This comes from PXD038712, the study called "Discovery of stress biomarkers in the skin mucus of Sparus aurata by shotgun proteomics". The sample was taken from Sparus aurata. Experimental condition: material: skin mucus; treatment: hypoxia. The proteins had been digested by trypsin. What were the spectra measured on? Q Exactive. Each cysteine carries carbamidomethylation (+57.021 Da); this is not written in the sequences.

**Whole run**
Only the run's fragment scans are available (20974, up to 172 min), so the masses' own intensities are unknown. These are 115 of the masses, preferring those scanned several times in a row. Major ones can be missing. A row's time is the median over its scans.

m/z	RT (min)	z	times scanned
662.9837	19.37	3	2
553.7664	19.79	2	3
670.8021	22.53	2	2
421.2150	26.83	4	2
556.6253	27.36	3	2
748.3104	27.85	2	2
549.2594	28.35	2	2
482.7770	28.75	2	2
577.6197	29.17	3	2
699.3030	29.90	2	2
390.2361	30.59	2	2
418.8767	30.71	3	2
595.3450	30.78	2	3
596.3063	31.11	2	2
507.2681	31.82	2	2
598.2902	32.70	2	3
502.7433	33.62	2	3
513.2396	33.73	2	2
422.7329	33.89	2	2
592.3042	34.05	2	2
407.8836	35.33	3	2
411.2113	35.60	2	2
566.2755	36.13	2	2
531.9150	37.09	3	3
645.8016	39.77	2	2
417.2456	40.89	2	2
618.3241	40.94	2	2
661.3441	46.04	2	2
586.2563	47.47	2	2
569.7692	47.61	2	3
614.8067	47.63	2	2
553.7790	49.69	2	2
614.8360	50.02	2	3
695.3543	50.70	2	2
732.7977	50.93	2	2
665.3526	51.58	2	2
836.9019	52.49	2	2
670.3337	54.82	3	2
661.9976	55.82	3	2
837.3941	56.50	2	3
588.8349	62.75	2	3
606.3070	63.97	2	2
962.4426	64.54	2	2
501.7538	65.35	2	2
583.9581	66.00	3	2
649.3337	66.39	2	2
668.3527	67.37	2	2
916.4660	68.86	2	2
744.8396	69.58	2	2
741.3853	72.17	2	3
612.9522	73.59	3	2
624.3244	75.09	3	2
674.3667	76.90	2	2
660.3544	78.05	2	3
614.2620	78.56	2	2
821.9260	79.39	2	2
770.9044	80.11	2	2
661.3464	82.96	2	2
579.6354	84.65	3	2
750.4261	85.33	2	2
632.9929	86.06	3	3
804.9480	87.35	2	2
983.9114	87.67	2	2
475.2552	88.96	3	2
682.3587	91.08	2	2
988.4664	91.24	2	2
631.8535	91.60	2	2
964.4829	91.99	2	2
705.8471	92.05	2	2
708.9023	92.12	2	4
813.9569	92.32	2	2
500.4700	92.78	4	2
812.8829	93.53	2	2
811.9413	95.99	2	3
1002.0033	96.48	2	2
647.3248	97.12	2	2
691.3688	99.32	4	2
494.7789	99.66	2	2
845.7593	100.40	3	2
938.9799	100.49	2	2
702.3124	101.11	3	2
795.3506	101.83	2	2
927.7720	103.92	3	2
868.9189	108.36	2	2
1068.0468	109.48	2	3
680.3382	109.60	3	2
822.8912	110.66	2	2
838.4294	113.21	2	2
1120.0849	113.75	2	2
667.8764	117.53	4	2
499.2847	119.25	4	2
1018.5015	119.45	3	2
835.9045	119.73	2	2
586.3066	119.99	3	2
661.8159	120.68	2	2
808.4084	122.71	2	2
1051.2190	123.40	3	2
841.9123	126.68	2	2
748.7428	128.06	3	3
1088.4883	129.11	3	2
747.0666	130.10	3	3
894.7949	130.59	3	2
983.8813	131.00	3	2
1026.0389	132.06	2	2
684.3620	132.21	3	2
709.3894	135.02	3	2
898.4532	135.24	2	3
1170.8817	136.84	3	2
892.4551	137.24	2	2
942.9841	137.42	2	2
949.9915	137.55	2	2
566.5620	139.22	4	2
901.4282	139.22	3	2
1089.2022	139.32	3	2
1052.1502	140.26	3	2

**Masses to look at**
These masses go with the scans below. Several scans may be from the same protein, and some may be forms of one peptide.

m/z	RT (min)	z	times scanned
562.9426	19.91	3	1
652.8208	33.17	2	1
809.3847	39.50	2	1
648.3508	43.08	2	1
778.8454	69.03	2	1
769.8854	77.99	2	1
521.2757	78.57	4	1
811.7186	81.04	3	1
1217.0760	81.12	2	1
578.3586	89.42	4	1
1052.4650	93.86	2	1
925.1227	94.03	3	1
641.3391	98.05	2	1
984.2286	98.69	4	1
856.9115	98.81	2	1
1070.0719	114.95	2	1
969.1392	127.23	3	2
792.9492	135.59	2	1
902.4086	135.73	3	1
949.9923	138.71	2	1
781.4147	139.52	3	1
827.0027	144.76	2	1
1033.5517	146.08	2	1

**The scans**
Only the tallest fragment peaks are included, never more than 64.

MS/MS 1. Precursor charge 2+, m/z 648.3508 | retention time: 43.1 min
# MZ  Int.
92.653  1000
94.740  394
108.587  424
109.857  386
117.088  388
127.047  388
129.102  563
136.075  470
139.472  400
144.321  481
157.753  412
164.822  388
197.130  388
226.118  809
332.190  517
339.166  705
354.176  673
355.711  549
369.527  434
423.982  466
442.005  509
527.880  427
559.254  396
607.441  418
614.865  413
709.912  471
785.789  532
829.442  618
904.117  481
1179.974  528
Shortlist:
* PQQIPTDALANK, probability 70%
Matched peaks:
mz,ion
332.190,y3 +ANK
829.442,y8
226.118,b2 +PQ
354.176,b3 +Q
129.102,y1-H2O

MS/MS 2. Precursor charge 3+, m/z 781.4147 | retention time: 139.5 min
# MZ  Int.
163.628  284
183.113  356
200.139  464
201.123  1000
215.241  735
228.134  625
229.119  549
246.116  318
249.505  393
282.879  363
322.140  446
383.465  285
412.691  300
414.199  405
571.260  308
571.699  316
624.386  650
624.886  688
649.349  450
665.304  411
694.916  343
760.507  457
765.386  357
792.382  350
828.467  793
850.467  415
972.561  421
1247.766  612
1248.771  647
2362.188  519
Shortlist:
* DLGQCISYASPGPHVFLVIIR, probability 90%
Matched peaks:
mz,ion
760.507,y6
1247.766,y11
624.386,y11++
828.467,y15++
229.119,b2 +DL
414.199,b4 +GQ
201.123,a2
322.140,SYA internal
624.886,y11++ M+1
1248.771,y11 M+1

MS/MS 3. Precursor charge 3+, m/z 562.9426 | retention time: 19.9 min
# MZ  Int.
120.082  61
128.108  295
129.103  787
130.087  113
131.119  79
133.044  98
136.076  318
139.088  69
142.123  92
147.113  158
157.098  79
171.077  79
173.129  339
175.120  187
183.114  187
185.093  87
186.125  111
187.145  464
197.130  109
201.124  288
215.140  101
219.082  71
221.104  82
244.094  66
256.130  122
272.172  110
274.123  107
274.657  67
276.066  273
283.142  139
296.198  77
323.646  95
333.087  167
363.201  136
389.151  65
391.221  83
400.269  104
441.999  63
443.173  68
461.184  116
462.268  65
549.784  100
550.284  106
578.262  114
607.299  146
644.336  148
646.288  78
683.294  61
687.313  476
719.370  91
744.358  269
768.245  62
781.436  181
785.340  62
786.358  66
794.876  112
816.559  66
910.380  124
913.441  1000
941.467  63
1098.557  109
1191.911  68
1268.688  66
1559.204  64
Shortlist:
* VTICDGKPGDEDRPK, probability 99%
Matched peaks:
mz,ion
147.113,y1 +K
400.269,y3 +RP
644.336,y5 +ED
913.441,y8 +PGD
1098.557,y10 +GK
549.784,y10++
607.299,y11++ +D
687.313,y12++ +C
201.124,b2 +VT
646.288,b6
129.103,y1-H2O
130.087,y1-NH3
183.114,b2-H2O
296.198,b3-H2O
578.262,b11-NH3++
173.129,a2
333.087,CDG internal
389.151,ICD internal
461.184,CDGK internal
133.044,imm C(cam)
550.284,y10++ M+1

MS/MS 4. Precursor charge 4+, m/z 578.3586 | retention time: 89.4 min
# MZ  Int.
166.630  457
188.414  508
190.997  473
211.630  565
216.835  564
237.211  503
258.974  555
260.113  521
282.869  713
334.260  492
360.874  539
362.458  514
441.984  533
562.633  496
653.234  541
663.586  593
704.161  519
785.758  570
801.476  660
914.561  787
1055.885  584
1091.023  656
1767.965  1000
Shortlist: unidentified

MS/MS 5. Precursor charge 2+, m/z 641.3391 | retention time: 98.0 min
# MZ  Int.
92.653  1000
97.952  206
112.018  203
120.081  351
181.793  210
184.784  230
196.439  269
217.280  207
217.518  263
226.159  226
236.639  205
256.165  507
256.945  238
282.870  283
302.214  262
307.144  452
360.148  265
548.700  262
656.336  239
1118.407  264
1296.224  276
Shortlist:
* AALVFTCLVCK, probability 60%
Matched peaks:
mz,ion
307.144,y2 +CK
256.165,b3 +AAL
120.081,imm F

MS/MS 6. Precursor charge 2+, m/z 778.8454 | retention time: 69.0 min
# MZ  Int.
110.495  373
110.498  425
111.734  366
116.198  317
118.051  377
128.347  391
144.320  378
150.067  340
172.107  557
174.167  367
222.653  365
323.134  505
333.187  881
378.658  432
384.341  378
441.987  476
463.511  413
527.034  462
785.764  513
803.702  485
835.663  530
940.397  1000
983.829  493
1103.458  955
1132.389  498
Shortlist: none found

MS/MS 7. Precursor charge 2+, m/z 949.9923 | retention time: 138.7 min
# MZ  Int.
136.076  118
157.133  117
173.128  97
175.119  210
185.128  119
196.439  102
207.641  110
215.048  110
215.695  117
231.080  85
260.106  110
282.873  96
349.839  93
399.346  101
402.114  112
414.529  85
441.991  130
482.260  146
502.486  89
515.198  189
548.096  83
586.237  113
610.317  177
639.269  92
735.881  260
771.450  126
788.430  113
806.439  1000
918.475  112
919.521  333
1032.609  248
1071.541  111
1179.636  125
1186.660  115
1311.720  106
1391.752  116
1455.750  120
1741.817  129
Shortlist:
* LAMQEFM[+15.9949]ILPVGASTFK, probability 99%
Matched peaks:
mz,ion
482.260,y4
610.317,y6 +GA
806.439,y8 +PV
919.521,y9 +L
1032.609,y10 +I
1179.636,y11 +M[+15.9949]
1455.750,y13 +EF
185.128,b2 +LA
788.430,y8-H2O
1391.752,y13-CH4SO
157.133,a2
260.106,MQ internal

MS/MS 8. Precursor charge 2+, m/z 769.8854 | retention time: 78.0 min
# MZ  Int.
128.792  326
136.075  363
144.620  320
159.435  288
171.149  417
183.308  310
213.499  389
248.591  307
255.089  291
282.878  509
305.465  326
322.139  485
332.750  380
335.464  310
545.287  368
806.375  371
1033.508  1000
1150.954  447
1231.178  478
Shortlist:
* SAYALGGLGSGLCANK, probability 60%
Matched peaks:
mz,ion
806.375,y8
1033.508,y11 +GGL
322.139,b3 +SAY
136.075,imm Y

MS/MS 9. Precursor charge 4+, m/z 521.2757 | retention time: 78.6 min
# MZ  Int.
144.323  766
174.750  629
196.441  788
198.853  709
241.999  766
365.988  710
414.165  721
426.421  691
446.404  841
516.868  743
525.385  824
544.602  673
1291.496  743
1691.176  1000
Shortlist:
* YYSYGLERKFRPDIFK, probability 60%
Matched peaks:
mz,ion
414.165,b3 +YYS

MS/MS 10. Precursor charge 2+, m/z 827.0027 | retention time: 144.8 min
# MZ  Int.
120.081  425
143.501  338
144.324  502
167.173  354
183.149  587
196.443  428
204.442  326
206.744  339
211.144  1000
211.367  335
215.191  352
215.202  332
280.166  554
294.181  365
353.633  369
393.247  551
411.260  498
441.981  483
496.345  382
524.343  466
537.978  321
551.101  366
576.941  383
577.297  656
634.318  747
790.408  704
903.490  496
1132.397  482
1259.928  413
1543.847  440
Shortlist:
* LPLSIIIIGVGPADFK, probability 99%
Matched peaks:
mz,ion
294.181,y2 +FK
577.297,y5 +PAD
634.318,y6 +G
790.408,y8 +GV
903.490,y9 +I
211.144,b2 +LP
411.260,b4 +LS
524.343,b5 +I
393.247,b4-H2O
183.149,a2
496.345,a5
120.081,imm F

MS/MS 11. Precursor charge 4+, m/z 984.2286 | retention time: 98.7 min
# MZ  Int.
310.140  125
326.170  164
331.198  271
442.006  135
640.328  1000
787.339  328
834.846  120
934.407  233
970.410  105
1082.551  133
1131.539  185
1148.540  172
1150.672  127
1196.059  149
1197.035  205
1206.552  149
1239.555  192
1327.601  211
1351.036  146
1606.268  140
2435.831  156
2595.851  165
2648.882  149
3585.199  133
Shortlist: no peptide assigned

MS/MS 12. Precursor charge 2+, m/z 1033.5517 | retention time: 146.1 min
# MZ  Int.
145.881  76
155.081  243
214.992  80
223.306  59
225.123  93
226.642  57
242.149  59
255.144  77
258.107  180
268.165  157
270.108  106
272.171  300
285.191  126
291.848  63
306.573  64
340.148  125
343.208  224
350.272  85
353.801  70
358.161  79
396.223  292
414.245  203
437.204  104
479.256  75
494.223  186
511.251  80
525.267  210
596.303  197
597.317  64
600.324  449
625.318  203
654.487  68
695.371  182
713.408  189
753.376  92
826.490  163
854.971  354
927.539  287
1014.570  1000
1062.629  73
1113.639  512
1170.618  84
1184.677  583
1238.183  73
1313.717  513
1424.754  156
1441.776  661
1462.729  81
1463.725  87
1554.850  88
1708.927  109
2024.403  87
Shortlist:
* ELDPGLQEAVSTLIWAAPR, probability 99%
Matched peaks:
mz,ion
272.171,y2 +PR
343.208,y3 +A
414.245,y4 +A
600.324,y5 +W
713.408,y6 +I
826.490,y7 +L
927.539,y8 +T
1014.570,y9 +S
1113.639,y10 +V
1184.677,y11 +A
1313.717,y12 +E
1441.776,y13 +Q
1554.850,y14 +L
1708.927,y16 +PG
854.971,y16++
358.161,b3 +ELD
625.318,b6 +PGL
753.376,b7 +Q
255.144,y2-NH3
1424.754,y13-NH3
225.123,b2-H2O
340.148,b3-H2O
437.204,b4-H2O
494.223,b5-H2O
155.081,PG internal
242.149,LQ internal
258.107,QE internal
268.165,PGL internal
270.108,DPG internal
396.223,PGLQ internal
525.267,PGLQE internal
596.303,PGLQEA internal

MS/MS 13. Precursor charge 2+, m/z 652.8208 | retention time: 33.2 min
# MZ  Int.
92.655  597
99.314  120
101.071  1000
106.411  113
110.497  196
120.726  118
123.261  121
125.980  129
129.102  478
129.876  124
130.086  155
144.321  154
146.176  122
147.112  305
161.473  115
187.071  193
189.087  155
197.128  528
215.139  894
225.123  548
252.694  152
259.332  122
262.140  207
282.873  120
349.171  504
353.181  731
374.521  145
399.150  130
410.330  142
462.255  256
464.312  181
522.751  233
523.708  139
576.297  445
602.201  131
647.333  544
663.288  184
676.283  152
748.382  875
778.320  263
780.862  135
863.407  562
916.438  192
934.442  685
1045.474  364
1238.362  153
Shortlist:
* ELQADTANLSDK, probability 99%
Matched peaks:
mz,ion
147.112,y1 +K
262.140,y2 +D
349.171,y3 +S
462.255,y4 +L
576.297,y5 +N
647.333,y6 +A
748.382,y7 +T
863.407,y8 +D
934.442,y9 +A
129.102,y1-H2O
130.086,y1-NH3
916.438,y9-H2O
1045.474,y10-NH3
522.751,y10-H2O++
225.123,b2-H2O
353.181,b3-H2O
215.139,a2
187.071,AD internal
101.071,imm Q

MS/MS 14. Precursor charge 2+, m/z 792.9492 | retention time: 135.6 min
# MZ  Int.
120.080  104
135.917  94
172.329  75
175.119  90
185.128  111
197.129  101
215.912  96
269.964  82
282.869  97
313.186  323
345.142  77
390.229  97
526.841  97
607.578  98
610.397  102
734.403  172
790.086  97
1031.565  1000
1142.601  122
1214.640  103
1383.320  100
Shortlist:
* ALQLQPSLPLAFMR, probability 90%
Matched peaks:
mz,ion
175.119,y1 +R
734.403,y6
1031.565,y9 +PSL
185.128,b2 +AL
313.186,b3 +Q
1142.601,y10-NH3
120.080,imm F

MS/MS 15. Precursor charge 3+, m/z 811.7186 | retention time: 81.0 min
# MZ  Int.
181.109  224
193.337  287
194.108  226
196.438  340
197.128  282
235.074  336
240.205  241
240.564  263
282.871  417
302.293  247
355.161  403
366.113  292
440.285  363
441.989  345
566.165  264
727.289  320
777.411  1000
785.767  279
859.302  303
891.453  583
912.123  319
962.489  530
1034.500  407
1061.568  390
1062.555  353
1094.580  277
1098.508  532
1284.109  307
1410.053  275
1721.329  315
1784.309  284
Shortlist:
* AAETEDQPTDSQVVANPEQYIK, probability 60%
Matched peaks:
mz,ion
777.411,y6
891.453,y7 +N
962.489,y8 +A
1061.568,y9 +V
355.161,b4-H2O
727.289,b7-H2O

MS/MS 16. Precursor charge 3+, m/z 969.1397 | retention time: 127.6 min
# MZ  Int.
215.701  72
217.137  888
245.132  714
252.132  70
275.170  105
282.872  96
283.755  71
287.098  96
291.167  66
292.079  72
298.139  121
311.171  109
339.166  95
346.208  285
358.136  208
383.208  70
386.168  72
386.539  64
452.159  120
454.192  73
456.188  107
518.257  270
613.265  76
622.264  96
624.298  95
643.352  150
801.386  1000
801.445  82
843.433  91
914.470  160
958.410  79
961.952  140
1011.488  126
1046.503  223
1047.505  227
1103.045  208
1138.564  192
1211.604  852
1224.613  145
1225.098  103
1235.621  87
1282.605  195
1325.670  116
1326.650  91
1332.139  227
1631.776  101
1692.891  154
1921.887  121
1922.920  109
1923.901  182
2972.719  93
Shortlist:
* LMVDGNAIAVYQCMKPAEIPWGDAGAK, probability 90%
Matched peaks:
mz,ion
275.170,y3 +GAK
346.208,y4 +A
518.257,y6 +GD
801.386,y8 +PW
914.470,y9 +I
1211.604,y12 +PAE
1921.887,y17
1046.503,y19++ +AV
1103.045,y20++ +I
1138.564,y21++ +A
245.132,b2 +LM
613.265,b6-NH3
217.137,a2
287.098,DGN internal
292.079,CM internal
298.139,PAE internal
358.136,DGNA internal
386.168,VDGN internal
452.159,YQC internal
456.188,PWGD internal

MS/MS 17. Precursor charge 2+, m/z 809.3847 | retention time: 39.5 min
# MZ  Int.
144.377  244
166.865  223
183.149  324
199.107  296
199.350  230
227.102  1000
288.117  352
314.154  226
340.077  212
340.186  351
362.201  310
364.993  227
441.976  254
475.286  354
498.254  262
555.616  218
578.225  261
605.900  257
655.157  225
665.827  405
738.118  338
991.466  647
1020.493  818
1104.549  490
Shortlist:
* TGEPEINETGDISQK, probability 90%
Matched peaks:
mz,ion
362.201,y3 +SQK
475.286,y4 +I
991.466,y9
1104.549,y10 +I
665.827,y12++ +PE
288.117,b3 +TGE
340.186,PEI internal

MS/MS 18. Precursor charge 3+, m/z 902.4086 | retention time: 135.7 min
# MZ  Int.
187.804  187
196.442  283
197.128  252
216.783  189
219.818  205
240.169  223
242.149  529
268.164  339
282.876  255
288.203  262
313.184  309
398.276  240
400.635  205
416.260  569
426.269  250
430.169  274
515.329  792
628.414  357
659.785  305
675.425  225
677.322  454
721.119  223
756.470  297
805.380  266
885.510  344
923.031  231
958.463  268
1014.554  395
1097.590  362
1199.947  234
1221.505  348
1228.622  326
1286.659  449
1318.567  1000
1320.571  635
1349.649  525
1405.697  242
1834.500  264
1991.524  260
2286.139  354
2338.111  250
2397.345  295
Shortlist: no confident match

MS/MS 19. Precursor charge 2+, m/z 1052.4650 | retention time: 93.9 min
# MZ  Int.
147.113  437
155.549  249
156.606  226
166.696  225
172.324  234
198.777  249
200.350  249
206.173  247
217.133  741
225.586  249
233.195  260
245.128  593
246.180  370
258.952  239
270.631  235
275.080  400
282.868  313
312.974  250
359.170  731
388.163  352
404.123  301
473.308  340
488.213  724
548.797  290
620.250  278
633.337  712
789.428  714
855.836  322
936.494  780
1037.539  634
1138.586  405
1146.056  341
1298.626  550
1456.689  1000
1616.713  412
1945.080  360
Shortlist:
* PFNECGTCTTFGVCNIVK, probability 99%
Matched peaks:
mz,ion
147.113,y1 +K
246.180,y2 +V
473.308,y4 +NI
633.337,y5 +C
789.428,y7 +GV
936.494,y8 +F
1037.539,y9 +T
1138.586,y10 +T
1298.626,y11 +C
1456.689,y13 +GT
1616.713,y14 +C
245.128,b2 +PF
359.170,b3 +N
488.213,b4 +E
217.133,a2
275.080,CN internal
388.163,CNI internal
404.123,NEC internal

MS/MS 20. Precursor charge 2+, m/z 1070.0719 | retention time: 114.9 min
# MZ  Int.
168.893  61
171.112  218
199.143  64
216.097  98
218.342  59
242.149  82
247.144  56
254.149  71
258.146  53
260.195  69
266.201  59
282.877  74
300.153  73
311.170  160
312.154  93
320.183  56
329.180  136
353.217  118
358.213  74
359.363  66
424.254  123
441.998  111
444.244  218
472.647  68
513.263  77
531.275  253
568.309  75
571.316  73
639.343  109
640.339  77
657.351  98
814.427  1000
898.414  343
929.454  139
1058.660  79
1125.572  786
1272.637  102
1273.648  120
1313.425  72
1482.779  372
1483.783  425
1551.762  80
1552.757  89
Shortlist:
* AVASLNTPLFPVDPSVSPAEK, probability 99%
Matched peaks:
mz,ion
444.244,y4
531.275,y5 +S
814.427,y8 +PSV
929.454,y9 +D
1125.572,y11 +PV
1272.637,y12 +F
1482.779,y14 +PL
171.112,b2 +AV
242.149,b3 +A
329.180,b4 +S
657.351,b7 +LNT
258.146,y2-H2O
513.263,y5-H2O
311.170,b4-H2O
424.254,b5-H2O
639.343,b7-H2O
216.097,NT internal
312.154,PVD internal
358.213,PLF internal
1273.648,y12 M+1
1483.783,y14 M+1

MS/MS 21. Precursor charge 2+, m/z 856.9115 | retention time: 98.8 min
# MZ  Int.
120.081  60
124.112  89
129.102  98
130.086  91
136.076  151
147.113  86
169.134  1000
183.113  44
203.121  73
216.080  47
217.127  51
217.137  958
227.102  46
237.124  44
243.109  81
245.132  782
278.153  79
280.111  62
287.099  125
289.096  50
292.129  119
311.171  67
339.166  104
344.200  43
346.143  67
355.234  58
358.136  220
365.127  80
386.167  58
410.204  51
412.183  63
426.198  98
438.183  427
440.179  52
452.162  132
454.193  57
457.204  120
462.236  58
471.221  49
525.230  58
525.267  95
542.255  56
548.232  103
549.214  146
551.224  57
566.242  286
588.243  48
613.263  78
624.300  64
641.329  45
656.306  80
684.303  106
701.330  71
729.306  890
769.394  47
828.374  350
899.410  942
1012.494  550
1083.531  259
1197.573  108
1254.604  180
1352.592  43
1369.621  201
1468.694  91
Shortlist:
* LMVDGNAIAVYQCMK, probability 99%
Matched peaks:
mz,ion
147.113,y1 +K
278.153,y2 +M
438.183,y3 +C
566.242,y4 +Q
729.306,y5 +Y
828.374,y6 +V
899.410,y7 +A
1012.494,y8 +I
1083.531,y9 +A
1197.573,y10 +N
1254.604,y11 +G
1369.621,y12 +D
1468.694,y13 +V
245.132,b2 +LM
344.200,b3 +V
701.330,b7
129.102,y1-H2O
130.086,y1-NH3
548.232,y4-H2O
549.214,y4-NH3
1352.592,y12-NH3
613.263,b6-NH3
684.303,b7-NH3
217.137,a2
243.109,GNA internal
287.099,DGN internal
289.096,QC internal
292.129,YQ internal
346.143,MVD internal
355.234,AIAV internal
358.136,DGNA internal
386.167,VDGN internal
452.162,YQC internal
462.236,AVYQ internal
551.224,VYQC internal
136.076,imm Y

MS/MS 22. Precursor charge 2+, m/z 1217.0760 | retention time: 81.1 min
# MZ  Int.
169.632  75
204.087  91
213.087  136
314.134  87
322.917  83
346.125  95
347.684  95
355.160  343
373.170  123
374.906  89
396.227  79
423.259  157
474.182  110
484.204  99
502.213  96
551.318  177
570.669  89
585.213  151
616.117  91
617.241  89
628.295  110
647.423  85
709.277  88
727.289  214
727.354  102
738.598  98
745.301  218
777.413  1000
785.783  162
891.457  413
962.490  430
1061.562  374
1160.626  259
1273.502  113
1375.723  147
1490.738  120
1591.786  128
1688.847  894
Shortlist:
* AAETEDQPTDSQVVANPEQYIK, probability 99%
Matched peaks:
mz,ion
423.259,y3 +YIK
551.318,y4 +Q
777.413,y6 +PE
891.457,y7 +N
962.490,y8 +A
1061.562,y9 +V
1160.626,y10 +V
1375.723,y12 +SQ
1490.738,y13 +D
1591.786,y14 +T
1688.847,y15 +P
373.170,b4
502.213,b5 +E
617.241,b6 +D
745.301,b7 +Q
1273.502,b12
355.160,b4-H2O
484.204,b5-H2O
727.289,b7-H2O
314.134,PTD internal
346.125,TED internal
474.182,TEDQ internal
628.295,PTDSQV internal

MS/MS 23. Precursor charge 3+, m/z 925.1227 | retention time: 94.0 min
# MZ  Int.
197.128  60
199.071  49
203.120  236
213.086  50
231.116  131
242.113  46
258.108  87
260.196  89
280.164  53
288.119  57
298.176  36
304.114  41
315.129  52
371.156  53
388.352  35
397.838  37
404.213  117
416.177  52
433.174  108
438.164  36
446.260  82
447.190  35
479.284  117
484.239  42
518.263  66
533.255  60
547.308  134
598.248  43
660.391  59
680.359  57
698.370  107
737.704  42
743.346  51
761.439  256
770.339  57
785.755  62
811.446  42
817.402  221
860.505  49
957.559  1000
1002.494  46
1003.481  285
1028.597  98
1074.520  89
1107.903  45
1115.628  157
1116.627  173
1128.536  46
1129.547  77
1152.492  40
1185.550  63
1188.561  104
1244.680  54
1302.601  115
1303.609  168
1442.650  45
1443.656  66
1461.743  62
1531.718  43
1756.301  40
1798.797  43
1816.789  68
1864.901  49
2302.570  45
Shortlist:
* GAGETTGVVHFEQESESAPVTLTGEIK, probability 99%
Matched peaks:
mz,ion
260.196,y2 +IK
446.260,y4 +GE
547.308,y5 +T
660.391,y6 +L
761.439,y7 +T
860.505,y8 +V
957.559,y9 +P
479.284,y9++
1028.597,y10 +A
1115.628,y11 +S
1244.680,y12 +E
1864.901,y17
315.129,b4
416.177,b5 +T
1185.550,b12
1442.650,b14 +QE
1816.789,b18
1798.797,b18-H2O
197.128,PV internal
258.108,EQ internal
280.164,PVT-H2O internal
288.119,GET internal
298.176,PVT internal
304.114,SES internal
1116.627,y11 M+1
1443.656,b14 M+1

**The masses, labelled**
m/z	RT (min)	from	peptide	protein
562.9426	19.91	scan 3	VTICDGKPGDEDRPK	UBR4
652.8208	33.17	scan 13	ELQADTANLSDK	NAA15
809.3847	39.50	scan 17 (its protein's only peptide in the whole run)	TGEPEINETGDISQK	SSBP1 (rests on one peptide)
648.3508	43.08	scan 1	PQQIPTDALANK (uncertain)	LARP1, if the peptide is right
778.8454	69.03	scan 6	unassigned	-
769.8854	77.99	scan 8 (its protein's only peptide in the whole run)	SAYALGGLGSGLCANK (uncertain)	CPS1, if the peptide is right (rests on one peptide)
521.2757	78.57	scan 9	YYSYGLERKFRPDIFK (uncertain)	LARP1, if the peptide is right
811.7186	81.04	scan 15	AAETEDQPTDSQVVANPEQYIK (uncertain)	eif4e1c, if the peptide is right
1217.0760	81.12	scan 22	AAETEDQPTDSQVVANPEQYIK	eif4e1c
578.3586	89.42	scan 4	unassigned	-
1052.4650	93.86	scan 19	PFNECGTCTTFGVCNIVK	CTSZ
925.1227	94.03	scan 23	GAGETTGVVHFEQESESAPVTLTGEIK	Cu-Zn-SOD
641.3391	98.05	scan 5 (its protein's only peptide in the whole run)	AALVFTCLVCK (uncertain)	znf706, if the peptide is right (rests on one peptide)
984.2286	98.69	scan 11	unassigned	-
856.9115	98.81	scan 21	LMVDGNAIAVYQCMK	GAPDHS
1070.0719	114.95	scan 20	AVASLNTPLFPVDPSVSPAEK	Epoxide hydrolase 2, cytoplasmic (A0A671Z0Y3)
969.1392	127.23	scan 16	LMVDGNAIAVYQCMKPAEIPWGDAGAK	GAPDHS
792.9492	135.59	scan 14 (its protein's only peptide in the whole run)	ALQLQPSLPLAFMR	SUGT1 (rests on one peptide)
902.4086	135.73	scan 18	unassigned	-
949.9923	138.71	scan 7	LAMQEFM[+15.9949]ILPVGASTFK	eno1b
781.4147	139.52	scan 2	DLGQCISYASPGPHVFLVIIR	GTPase IMAP family member 7-like (A0A671V9X4)
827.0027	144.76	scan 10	LPLSIIIIGVGPADFK	CPNE1
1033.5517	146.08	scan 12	ELDPGLQEAVSTLIWAAPR	IST1

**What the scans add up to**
- Scans 16 and 21: 2 peptides of Glyceraldehyde-3-phosphate dehydrogenase (GAPDHS, A0A671WFH9). These scans cover residues 66-92 of its 335 residues.